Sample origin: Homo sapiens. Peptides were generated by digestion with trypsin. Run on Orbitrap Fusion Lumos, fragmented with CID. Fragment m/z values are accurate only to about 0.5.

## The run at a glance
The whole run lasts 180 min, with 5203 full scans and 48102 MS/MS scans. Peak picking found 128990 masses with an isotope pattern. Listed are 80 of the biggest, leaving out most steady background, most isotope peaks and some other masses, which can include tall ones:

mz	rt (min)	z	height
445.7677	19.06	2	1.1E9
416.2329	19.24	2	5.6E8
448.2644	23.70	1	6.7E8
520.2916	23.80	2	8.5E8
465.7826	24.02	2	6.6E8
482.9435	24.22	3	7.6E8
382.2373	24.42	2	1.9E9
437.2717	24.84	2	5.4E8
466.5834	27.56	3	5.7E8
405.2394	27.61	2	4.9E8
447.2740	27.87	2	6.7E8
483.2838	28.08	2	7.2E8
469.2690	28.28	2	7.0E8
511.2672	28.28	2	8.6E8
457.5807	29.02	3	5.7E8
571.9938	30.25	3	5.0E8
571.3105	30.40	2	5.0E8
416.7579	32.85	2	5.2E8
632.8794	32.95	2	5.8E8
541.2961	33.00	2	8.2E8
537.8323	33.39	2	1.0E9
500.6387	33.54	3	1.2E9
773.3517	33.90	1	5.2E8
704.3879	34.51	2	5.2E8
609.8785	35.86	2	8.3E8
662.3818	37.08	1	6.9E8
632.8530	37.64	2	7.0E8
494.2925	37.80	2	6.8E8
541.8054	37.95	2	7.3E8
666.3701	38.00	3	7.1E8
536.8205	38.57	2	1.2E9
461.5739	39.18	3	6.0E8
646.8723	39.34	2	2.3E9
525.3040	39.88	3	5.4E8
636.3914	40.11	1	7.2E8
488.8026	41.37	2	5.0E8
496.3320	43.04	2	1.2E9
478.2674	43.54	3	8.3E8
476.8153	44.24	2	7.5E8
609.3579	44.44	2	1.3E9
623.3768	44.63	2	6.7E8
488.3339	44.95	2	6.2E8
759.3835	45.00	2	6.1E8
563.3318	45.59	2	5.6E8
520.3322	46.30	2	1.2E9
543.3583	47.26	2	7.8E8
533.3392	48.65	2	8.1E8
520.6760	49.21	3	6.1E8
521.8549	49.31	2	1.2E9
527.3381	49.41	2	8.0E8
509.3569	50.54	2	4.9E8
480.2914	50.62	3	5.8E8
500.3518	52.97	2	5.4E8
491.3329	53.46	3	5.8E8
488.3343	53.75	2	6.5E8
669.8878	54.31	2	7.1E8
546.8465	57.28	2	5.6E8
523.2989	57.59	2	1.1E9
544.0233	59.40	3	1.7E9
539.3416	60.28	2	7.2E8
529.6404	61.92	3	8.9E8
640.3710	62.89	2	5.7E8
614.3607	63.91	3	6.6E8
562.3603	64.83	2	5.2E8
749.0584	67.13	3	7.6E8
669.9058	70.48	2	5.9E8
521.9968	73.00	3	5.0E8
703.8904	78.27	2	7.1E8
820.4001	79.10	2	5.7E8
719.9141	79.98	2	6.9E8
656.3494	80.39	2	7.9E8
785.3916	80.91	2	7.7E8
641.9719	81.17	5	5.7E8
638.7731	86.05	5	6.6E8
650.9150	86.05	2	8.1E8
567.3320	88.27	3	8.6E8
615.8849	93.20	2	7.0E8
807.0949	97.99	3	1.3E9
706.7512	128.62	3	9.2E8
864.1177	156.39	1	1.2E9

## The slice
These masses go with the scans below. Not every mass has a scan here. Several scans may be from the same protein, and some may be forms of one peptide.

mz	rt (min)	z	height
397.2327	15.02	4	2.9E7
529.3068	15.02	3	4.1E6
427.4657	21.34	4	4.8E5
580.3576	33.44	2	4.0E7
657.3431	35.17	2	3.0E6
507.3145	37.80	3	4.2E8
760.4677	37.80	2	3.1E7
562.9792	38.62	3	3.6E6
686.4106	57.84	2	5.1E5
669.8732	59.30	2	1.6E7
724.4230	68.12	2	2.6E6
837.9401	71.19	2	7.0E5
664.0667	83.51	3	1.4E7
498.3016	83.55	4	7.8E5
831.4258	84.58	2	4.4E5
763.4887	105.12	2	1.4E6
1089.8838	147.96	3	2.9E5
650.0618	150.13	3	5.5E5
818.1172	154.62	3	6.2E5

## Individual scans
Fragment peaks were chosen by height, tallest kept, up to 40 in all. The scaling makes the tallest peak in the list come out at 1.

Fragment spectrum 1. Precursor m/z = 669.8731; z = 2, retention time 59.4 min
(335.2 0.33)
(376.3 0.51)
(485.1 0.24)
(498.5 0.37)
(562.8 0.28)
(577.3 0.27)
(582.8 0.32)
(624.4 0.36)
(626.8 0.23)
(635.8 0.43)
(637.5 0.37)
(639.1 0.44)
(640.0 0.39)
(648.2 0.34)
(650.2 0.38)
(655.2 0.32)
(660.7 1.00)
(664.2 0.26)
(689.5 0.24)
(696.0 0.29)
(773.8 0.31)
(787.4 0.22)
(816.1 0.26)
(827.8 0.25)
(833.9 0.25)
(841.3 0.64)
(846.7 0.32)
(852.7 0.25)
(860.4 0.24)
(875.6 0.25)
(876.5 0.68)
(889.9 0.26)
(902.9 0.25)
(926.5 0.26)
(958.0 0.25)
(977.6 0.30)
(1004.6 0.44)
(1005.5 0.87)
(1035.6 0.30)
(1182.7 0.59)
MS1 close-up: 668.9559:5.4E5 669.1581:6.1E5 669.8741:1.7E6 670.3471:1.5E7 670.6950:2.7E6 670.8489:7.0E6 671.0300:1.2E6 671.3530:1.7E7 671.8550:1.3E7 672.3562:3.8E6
Best hit: no peptide assigned

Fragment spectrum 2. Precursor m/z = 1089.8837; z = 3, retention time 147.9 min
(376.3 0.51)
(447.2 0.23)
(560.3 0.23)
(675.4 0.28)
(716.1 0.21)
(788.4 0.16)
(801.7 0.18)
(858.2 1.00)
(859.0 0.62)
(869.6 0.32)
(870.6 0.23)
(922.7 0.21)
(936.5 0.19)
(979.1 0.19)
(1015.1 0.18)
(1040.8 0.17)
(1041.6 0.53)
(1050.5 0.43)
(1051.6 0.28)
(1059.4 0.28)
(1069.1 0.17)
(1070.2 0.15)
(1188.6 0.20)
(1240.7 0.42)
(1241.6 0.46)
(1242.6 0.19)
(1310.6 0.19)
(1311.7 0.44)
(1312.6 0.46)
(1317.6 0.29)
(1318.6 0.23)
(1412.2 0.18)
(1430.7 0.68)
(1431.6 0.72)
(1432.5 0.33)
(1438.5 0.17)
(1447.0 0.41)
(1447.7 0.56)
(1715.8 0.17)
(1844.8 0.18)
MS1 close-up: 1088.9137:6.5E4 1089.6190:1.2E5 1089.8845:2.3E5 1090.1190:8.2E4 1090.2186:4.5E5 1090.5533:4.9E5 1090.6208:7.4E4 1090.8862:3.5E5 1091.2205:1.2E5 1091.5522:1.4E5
Best hit: (+229.16)-SLQENEEEEIGNLELAW(+3.99)DM(+15.99)LDLAK(+229.16), fairly confident, 90%
Protein: Nuclear autoantigenic sperm protein (NASP, P49321)
Peak annotations: 376.3 [y1]; 447.2 [y2]; 560.3 [y3]; 675.4 [y4]; 788.4 [y5]; 801.7 [b12++]; 858.2 [b13++]; 922.7 [b14++]; 979.1 [b15++]; 1040.8 [y16++]; 1050.5 [y7]; 1051.6 [y7 iso1]; 1059.4 [b7]; 1188.6 [b8]; 1240.7 [y8 or b19++]; 1311.7 [y9]; 1312.6 [y9 iso1]; 1317.6 [b9]; 1318.6 [b9 iso1]; 1430.7 [b10]; 1431.6 [b10 iso1]; 1447.0 [b23++]

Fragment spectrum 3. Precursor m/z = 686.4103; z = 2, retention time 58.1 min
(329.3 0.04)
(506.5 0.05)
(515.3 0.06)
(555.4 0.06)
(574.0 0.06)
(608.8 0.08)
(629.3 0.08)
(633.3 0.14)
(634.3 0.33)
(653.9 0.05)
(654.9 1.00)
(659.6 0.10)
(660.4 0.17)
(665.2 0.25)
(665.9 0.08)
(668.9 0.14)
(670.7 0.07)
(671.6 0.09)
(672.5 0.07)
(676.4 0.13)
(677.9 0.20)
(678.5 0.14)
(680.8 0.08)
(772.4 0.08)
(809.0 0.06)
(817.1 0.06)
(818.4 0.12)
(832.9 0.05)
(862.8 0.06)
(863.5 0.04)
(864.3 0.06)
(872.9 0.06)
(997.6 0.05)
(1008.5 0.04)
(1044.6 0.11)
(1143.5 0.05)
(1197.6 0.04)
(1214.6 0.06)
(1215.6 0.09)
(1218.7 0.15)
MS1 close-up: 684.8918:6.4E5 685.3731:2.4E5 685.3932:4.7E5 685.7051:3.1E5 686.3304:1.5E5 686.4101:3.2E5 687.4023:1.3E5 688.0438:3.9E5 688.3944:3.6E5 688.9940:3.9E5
Best hit: (+229.16)-VLLSAQTSPAR, fairly confident, 90%
Protein: Fas-activated serine/threonine kinase (FASTK, Q14296)
Peak annotations: 329.3 [b1]; 555.4 [b3]; 659.6 [y6]; 1197.6 [b10]

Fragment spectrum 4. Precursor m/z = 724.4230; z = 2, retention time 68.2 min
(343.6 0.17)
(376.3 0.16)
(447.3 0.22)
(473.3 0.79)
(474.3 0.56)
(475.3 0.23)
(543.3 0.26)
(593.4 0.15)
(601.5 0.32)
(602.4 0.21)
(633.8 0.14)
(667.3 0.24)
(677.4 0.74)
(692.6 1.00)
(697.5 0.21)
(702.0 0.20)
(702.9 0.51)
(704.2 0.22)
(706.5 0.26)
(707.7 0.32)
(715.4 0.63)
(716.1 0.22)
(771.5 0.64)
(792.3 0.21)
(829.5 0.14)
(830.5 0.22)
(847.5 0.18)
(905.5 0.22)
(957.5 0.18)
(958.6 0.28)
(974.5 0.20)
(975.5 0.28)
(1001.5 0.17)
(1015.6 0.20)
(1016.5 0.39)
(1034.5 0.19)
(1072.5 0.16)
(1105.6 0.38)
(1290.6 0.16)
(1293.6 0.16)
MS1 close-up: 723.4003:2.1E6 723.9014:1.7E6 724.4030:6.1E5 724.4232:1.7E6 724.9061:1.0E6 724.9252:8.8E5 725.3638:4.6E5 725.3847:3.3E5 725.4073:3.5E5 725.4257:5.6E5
Best hit: (+229.16)-IAELDTEAK(+229.16), confident, 99%
Protein: Chromodomain-helicase-DNA-binding protein 6 (CHD6, Q8TD26)
Peak annotations: 376.3 [y1]; 447.3 [y2]; 543.3 [b3]; 677.4 [y4]; 715.4 [p-H2O++]; 771.5 [b5]; 792.3 [y5]; 905.5 [y6]; 1001.5 [b7]; 1034.5 [y7]; 1072.5 [b8]; 1105.6 [y8]

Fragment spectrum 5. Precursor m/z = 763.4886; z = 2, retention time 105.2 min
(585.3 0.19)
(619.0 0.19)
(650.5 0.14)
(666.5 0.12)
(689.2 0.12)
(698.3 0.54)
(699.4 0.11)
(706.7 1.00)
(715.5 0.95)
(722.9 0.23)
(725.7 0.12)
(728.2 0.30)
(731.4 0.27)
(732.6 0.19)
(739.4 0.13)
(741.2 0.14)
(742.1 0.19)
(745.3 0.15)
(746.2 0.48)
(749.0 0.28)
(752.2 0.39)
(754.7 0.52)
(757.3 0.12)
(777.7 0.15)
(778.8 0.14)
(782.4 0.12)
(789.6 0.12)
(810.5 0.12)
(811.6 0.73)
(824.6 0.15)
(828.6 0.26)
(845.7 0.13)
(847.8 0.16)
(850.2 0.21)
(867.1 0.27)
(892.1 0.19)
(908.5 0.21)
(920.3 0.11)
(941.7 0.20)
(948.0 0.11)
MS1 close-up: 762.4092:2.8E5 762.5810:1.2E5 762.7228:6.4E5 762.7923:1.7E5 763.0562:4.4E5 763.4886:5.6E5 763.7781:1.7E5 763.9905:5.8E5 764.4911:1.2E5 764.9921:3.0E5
Best hit: (+229.16)-NQLLIPELK(+229.16), fairly confident, 95%
Protein: Chromodomain-helicase-DNA-binding protein 6 (CHD6, Q8TD26)
Peak annotations: 585.3 [b3]; 715.5 [y4]; 754.7 [p-H2O++]; 811.6 [b5]; 828.6 [y5]; 908.5 [b6]; 941.7 [y6]

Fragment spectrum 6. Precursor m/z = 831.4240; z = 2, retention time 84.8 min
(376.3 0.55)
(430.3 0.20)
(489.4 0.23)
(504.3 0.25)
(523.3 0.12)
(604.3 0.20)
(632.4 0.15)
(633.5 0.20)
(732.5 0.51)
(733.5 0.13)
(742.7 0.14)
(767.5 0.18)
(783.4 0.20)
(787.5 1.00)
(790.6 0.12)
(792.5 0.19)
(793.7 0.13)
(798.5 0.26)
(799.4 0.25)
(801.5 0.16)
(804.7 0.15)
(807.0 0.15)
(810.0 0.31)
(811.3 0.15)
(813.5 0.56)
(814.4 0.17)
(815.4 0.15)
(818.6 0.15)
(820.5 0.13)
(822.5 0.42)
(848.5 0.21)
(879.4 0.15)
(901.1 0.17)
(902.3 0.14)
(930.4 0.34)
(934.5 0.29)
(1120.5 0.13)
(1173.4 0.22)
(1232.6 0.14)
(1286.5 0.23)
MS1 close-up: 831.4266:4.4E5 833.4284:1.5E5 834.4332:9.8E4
Best hit: (+229.16)-TVDSC(+47.98)FQDLK(+229.16), fairly confident, 90%
Protein: Leucine zipper transcription factor-like protein 1 (LZTFL1, Q9NQ48)
Peak annotations: 376.3 [y1]; 430.3 [b2]; 489.4 [y2]; 604.3 [y3 or a4]; 632.4 [b4]; 732.5 [y4]; 733.5 [y4 iso1]; 783.4 [b5]; 822.5 [p-H2O++]; 879.4 [y5]; 930.4 [b6]; 1173.4 [b8]; 1232.6 [y8]; 1286.5 [b9]

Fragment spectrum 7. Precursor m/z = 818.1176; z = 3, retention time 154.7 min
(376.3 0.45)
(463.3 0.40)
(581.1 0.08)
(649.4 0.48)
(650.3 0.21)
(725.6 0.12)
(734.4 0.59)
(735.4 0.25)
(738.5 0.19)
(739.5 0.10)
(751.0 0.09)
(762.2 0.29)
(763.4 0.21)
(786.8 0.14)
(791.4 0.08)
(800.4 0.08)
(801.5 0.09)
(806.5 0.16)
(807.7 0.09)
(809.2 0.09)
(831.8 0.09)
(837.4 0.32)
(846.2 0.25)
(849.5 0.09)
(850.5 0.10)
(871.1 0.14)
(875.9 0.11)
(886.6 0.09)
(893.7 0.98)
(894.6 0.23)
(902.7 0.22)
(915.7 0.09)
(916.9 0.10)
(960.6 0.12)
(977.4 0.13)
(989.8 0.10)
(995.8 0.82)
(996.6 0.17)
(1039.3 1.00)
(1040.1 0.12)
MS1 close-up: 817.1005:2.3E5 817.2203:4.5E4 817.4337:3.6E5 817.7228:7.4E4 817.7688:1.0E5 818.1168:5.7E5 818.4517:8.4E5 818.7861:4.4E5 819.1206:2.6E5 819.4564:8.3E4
Best hit: (+229.16)-EYLVPELSSEVQSLWSK(+229.16), confident, 99%
Protein: Glutamyl-tRNA(Gln) amidotransferase subunit A, mitochondrial (QRSL1, Q9H0R6)
Peak annotations: 376.3 [y1]; 463.3 [y2]; 581.1 [b8++]; 649.4 [y3]; 650.3 [y3 iso1]; 734.4 [b4]; 735.4 [b4 iso1]; 846.2 [b13++]; 849.5 [y5]; 893.7 [b14-H2O++]; 902.7 [b14++]; 960.6 [b6]; 977.4 [y6]; 995.8 [b15++]; 1039.3 [b16++]

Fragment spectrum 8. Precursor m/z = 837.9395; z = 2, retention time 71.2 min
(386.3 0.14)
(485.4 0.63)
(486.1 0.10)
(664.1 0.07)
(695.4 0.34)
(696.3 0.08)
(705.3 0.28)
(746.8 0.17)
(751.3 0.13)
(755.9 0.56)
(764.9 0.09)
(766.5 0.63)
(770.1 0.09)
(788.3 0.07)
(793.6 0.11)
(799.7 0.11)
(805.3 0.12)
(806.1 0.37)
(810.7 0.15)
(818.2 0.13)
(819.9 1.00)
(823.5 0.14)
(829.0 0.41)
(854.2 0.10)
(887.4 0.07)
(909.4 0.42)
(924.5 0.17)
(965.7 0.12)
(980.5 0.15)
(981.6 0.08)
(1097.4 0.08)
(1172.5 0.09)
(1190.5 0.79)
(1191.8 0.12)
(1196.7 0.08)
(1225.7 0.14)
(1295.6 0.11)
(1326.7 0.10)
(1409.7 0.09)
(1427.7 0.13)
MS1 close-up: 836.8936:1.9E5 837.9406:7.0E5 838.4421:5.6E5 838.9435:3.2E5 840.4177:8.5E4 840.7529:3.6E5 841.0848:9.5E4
Best hit: (+229.16)-GVVPLAGTDGETTTQ, confident, 99%
Protein: Fructose-bisphosphate aldolase C (ALDOC, P09972)
Peak annotations: 386.3 [b2]; 485.4 [b3]; 695.4 [b5]; 696.3 [b5 iso1]; 751.3 [y7]; 766.5 [b6]; 823.5 [b7]; 829.0 [p-H2O++]; 909.4 [y9]; 924.5 [b8]; 980.5 [y10]; 981.6 [y10 iso1]; 1172.5 [y12-H2O]; 1190.5 [y12]; 1225.7 [b11]; 1326.7 [b12]; 1409.7 [b13-H2O]; 1427.7 [b13]

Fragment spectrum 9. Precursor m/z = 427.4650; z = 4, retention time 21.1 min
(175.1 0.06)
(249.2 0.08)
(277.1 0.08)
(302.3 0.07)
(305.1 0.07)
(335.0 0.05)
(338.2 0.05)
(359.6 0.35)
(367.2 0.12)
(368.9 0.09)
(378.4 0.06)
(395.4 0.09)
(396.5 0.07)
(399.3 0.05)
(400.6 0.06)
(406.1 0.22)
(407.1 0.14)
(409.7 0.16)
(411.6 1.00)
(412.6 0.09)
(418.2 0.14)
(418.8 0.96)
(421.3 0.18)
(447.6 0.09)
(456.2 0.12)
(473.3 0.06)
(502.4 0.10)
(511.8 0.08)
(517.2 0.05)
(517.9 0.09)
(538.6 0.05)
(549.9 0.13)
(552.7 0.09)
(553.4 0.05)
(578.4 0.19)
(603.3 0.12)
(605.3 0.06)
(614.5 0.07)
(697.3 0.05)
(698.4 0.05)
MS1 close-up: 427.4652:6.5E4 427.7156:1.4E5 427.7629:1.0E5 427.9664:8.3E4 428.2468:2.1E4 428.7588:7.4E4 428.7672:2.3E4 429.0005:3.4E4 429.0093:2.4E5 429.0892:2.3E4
Best hit: (+229.16)-HLEM(+15.99)NPHFGSHR, confident, 99%
Protein: ATP-dependent RNA helicase A (DHX9, Q08211)
Peak annotations: 175.1 [y1]; 302.3 [y5++]; 305.1 [b3++]; 367.2 [b1]; 399.3 [y3]; 418.2 [b8+++]; 418.8 [y7++]; 447.6 [y11+++]; 456.2 [y4]; 549.9 [y9++]; 552.7 [b7++]; 603.3 [y5]; 614.5 [y10++]; 698.4 [b10++]

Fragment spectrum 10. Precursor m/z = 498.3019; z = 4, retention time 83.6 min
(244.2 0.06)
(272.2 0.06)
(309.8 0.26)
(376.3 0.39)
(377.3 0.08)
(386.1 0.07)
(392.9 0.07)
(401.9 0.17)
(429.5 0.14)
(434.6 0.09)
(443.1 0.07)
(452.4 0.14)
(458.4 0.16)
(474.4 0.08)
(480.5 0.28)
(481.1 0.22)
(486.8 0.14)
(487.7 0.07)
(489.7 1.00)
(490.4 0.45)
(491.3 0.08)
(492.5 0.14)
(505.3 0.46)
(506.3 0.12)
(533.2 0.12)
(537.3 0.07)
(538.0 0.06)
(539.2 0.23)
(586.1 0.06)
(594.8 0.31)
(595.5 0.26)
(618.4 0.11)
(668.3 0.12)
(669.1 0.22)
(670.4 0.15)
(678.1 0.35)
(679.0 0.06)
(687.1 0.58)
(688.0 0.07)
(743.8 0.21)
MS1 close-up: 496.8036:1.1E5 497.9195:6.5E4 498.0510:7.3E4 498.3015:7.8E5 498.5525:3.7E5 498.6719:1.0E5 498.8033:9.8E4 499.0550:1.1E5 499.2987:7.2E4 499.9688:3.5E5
Best hit: (+229.16)-MLIEK(+229.16)DPSLEK(+229.16), confident, 99%
Protein: Periphilin-1 (PPHLN1, Q8NEY8)
Peak annotations: 309.8 [y3++]; 376.3 [y1]; 377.3 [y1 iso1]; 392.9 [y5-H2O++]; 401.9 [y5++]; 474.4 [b2]; 505.3 [y2]; 506.3 [y2 iso1]; 537.3 [b5++]; 586.1 [b6-H2O++]; 594.8 [b6++]; 618.4 [y3]; 678.1 [b8-H2O++]; 687.1 [b8++]; 743.8 [b9++]

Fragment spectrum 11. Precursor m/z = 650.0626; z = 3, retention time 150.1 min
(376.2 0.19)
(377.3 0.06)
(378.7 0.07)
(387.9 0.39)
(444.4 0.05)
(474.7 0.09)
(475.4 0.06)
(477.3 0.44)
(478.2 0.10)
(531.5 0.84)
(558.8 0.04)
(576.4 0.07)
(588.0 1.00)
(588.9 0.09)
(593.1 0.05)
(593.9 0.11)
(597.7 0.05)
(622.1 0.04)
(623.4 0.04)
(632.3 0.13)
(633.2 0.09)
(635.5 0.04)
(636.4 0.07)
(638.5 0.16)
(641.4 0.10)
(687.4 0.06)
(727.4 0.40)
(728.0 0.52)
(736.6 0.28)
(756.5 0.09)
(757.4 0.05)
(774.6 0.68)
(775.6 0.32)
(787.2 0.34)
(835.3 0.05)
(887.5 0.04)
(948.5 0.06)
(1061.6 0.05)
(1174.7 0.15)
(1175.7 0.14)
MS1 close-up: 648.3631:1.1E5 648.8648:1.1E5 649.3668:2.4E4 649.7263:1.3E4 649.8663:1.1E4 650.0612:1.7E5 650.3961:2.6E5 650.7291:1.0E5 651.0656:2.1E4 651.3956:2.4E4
Best hit: (+229.16)-FC(+57.02)NLALLLPTVTK(+229.16), confident, 99%
Protein: Regulator of microtubule dynamics protein 2 (RMDN2, Q96LZ7)
Peak annotations: 376.2 [y1]; 377.3 [b1]; 387.9 [y5++]; 444.4 [y6++]; 474.7 [b6++]; 477.3 [y2]; 478.2 [y2 iso1]; 531.5 [b7++]; 576.4 [y3]; 588.0 [b8++]; 593.1 [y9++]; 623.4 [a3]; 636.4 [b9++]; 727.4 [b11-H2O++]; 736.6 [b11++]; 756.5 [y5-H2O]; 774.6 [y5]; 775.6 [y5 iso1]; 787.2 [b12++]; 887.5 [y6]; 948.5 [b6]; 1061.6 [b7]; 1174.7 [b8]; 1175.7 [b8 iso1]

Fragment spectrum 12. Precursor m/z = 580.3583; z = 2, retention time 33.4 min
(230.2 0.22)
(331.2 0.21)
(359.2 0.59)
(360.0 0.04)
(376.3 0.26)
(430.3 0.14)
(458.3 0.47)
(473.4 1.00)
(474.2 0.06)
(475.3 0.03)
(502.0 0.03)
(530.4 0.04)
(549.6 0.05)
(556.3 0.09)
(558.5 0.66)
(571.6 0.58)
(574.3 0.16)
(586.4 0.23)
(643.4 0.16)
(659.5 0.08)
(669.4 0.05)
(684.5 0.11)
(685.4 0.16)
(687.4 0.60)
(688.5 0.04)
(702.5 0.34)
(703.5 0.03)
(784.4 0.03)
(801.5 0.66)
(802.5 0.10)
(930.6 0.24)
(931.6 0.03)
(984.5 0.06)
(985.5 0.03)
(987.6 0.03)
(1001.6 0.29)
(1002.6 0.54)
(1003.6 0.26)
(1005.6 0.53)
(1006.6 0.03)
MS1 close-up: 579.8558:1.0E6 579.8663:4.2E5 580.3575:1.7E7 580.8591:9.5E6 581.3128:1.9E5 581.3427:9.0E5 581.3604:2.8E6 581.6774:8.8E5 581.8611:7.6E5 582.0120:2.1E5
Best hit: (+229.16)-EGASLPK(+229.16), tentative, 55%; (+229.16)-GATDLPK(+229.16), doubtful, 5%
Different peptides fit this precursor.
Peak annotations, assuming the first: 331.2 [a1]; 359.2 [b1]; 360.0 [b1 iso1]; 376.3 [y1]; 473.4 [y2]; 474.2 [y2 iso1]; 556.3 [b4-H2O]; 571.6 [p-H2O++]; 574.3 [b4]; 586.4 [y3]; 659.5 [a5]; 669.4 [b5-H2O]; 687.4 [b5]; 688.5 [b5 iso1]; 784.4 [b6]; 801.5 [y6]; 802.5 [y6 iso1]

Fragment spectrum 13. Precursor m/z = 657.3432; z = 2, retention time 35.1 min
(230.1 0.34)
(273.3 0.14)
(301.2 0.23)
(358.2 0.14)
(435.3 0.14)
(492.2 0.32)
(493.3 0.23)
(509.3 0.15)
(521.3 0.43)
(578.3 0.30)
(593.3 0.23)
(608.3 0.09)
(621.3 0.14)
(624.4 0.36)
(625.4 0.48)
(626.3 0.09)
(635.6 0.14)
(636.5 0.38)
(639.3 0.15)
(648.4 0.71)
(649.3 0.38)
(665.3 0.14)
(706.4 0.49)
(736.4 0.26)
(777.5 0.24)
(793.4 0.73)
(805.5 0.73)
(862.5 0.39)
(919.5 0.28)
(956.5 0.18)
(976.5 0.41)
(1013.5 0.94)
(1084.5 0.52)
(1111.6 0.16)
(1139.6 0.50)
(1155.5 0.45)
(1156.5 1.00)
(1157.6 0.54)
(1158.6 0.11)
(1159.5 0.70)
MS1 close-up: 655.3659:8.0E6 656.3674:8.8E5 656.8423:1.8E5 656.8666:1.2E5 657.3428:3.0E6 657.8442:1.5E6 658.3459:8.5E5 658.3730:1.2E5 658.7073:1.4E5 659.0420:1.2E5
Best hit: (+229.16)-AGYGAGVGGGYR, confident, 99%
Protein: ATP-dependent RNA helicase A (DHX9, Q08211)
Peak annotations: 273.3 [a1]; 301.2 [b1]; 358.2 [b2]; 509.3 [y5]; 521.3 [b3]; 578.3 [b4]; 608.3 [y6]; 621.3 [a5]; 648.4 [p-H2O++]; 665.3 [y7]; 706.4 [b6]; 736.4 [y8]; 793.4 [y9]; 805.5 [b7]; 862.5 [b8]; 919.5 [b9]; 956.5 [y10]; 976.5 [b10]; 1013.5 [y11]; 1111.6 [a11]; 1139.6 [b11]

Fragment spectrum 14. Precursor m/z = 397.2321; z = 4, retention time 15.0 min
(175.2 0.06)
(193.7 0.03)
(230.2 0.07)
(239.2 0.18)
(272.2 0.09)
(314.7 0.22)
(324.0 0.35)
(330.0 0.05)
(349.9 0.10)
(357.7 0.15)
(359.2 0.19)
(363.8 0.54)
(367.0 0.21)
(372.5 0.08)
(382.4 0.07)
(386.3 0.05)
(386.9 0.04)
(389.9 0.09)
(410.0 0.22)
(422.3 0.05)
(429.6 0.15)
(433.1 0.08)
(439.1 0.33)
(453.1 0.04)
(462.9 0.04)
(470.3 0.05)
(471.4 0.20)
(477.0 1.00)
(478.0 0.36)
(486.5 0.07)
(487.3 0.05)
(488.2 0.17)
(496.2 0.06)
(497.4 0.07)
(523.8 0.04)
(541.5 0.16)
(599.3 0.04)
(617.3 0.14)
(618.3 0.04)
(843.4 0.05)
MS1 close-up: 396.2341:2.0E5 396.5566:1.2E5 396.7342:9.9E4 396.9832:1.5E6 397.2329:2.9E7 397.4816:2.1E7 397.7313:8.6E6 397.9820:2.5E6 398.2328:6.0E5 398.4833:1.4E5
Best hit: (+229.16)-RK(+229.16)PEEESPR, confident, 99%
Protein: Nuclear autoantigenic sperm protein (NASP, P49321)
Peak annotations: 175.2 [y1]; 193.7 [b1++]; 272.2 [y2]; 324.0 [b4+++]; 359.2 [y3]; 367.0 [b5+++]; 372.5 [b2++]; 386.3 [b1]; 410.0 [b6+++]; 422.3 [y7++]; 439.1 [b7+++]; 470.3 [y4-H2O]; 471.4 [b8+++ or y4-NH3]; 488.2 [y4]; 599.3 [y5-H2O]; 617.3 [y5]; 618.3 [y5 iso1]; 843.4 [y7]

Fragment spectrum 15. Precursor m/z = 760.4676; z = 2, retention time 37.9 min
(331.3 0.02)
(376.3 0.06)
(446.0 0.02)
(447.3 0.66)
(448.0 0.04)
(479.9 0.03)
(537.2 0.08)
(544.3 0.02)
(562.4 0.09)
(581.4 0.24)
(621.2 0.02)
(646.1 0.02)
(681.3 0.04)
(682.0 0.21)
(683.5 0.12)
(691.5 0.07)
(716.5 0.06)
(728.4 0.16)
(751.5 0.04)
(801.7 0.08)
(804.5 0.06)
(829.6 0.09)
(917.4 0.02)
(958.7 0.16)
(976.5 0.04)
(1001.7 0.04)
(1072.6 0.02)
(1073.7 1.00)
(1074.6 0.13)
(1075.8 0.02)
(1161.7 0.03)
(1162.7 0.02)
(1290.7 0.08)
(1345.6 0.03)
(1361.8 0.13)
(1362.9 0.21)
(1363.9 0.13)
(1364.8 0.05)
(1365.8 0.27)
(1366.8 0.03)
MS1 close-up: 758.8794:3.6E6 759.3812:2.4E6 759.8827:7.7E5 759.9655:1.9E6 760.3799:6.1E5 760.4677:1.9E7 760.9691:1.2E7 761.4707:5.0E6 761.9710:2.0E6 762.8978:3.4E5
Best hit: (+229.16)-EK(+229.16)IEDAK(+229.16), confident, 99%
Protein: Nuclear autoantigenic sperm protein (NASP, P49321)
Peak annotations: 331.3 [a1]; 376.3 [y1]; 447.3 [y2]; 479.9 [b4++]; 537.2 [b5++]; 544.3 [y3-H2O]; 562.4 [y3]; 581.4 [y6++]; 691.5 [y4]; 716.5 [b2]; 751.5 [p-H2O++]; 801.7 [a3]; 804.5 [y5]; 829.6 [b3]; 958.7 [b4]; 1073.7 [b5]; 1074.6 [b5 iso1]; 1161.7 [y6]; 1162.7 [y6 iso1]

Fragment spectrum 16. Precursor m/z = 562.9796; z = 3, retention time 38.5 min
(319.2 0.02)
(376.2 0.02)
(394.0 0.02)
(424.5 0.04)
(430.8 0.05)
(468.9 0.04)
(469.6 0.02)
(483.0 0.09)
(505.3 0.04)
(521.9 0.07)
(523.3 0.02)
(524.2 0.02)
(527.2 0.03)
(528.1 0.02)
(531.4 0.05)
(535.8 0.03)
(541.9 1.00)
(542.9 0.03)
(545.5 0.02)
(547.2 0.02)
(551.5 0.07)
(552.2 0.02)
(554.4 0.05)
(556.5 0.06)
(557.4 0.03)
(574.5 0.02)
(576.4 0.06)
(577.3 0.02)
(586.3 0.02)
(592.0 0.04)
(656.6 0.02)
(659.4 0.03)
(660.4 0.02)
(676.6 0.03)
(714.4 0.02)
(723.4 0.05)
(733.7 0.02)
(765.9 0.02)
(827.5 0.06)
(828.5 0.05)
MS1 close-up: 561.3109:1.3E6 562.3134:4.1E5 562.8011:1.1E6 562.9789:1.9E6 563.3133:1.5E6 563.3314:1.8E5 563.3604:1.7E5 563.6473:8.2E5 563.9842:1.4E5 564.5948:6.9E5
Best hit: (+229.16)-VQEQLHM(+15.99)AEK(+229.16), confident, 99%
Protein: Leucine zipper transcription factor-like protein 1 (LZTFL1, Q9NQ48)
Peak annotations: 376.2 [y1]; 430.8 [y5++]; 483.0 [b6++]; 505.3 [y2]; 551.5 [y7++]; 556.5 [b7++]; 576.4 [y3]; 577.3 [y3 iso1]; 592.0 [b8++]; 723.4 [y4]; 827.5 [b5]

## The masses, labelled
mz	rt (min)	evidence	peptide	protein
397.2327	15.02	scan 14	(+229.16)-RK(+229.16)PEEESPR	NASP
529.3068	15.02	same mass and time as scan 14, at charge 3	(+229.16)-RK(+229.16)PEEESPR	NASP
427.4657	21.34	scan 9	(+229.16)-HLEM(+15.99)NPHFGSHR	DHX9
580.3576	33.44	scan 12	(+229.16)-EGASLPK(+229.16) (uncertain)	-
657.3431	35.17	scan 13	(+229.16)-AGYGAGVGGGYR	DHX9
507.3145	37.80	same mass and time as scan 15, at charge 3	(+229.16)-EK(+229.16)IEDAK(+229.16)	NASP
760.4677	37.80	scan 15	(+229.16)-EK(+229.16)IEDAK(+229.16)	NASP
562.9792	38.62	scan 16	(+229.16)-VQEQLHM(+15.99)AEK(+229.16)	LZTFL1
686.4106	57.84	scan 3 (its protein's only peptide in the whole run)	(+229.16)-VLLSAQTSPAR	FASTK (rests on one peptide)
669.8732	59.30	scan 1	no label	-
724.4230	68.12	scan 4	(+229.16)-IAELDTEAK(+229.16)	CHD6
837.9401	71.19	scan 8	(+229.16)-GVVPLAGTDGETTTQ	ALDOC
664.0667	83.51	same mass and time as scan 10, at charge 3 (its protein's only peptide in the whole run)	(+229.16)-MLIEK(+229.16)DPSLEK(+229.16)	PPHLN1 (rests on one peptide)
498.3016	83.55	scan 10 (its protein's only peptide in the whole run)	(+229.16)-MLIEK(+229.16)DPSLEK(+229.16)	PPHLN1 (rests on one peptide)
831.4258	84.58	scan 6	(+229.16)-TVDSC(+47.98)FQDLK(+229.16)	LZTFL1
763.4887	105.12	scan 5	(+229.16)-NQLLIPELK(+229.16)	CHD6
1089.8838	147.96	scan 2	(+229.16)-SLQENEEEEIGNLELAW(+3.99)DM(+15.99)LDLAK(+229.16)	NASP
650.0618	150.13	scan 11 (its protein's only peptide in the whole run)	(+229.16)-FC(+57.02)NLALLLPTVTK(+229.16)	RMDN2 (rests on one peptide)
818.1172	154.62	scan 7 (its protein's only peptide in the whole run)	(+229.16)-EYLVPELSSEVQSLWSK(+229.16)	QRSL1 (rests on one peptide)

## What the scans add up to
- Scans 2, 14 and 15: 3 peptides of Nuclear autoantigenic sperm protein (NASP, P49321). These scans cover residues 503-526, 651-657 and 720-728 of its 788 residues.
- Scans 4 and 5: 2 peptides of Chromodomain-helicase-DNA-binding protein 6 (CHD6, Q8TD26). These scans cover residues 1029-1037 and 1191-1199 of its 2715 residues.
- Scans 6 and 16: 2 peptides of Leucine zipper transcription factor-like protein 1 (LZTFL1, Q9NQ48). These scans cover residues 31-40 and 250-259 of its 299 residues.
- Scans 9 and 13: 2 peptides of ATP-dependent RNA helicase A (DHX9, Q08211). These scans cover residues 669-680 and 1208-1219 of its 1270 residues.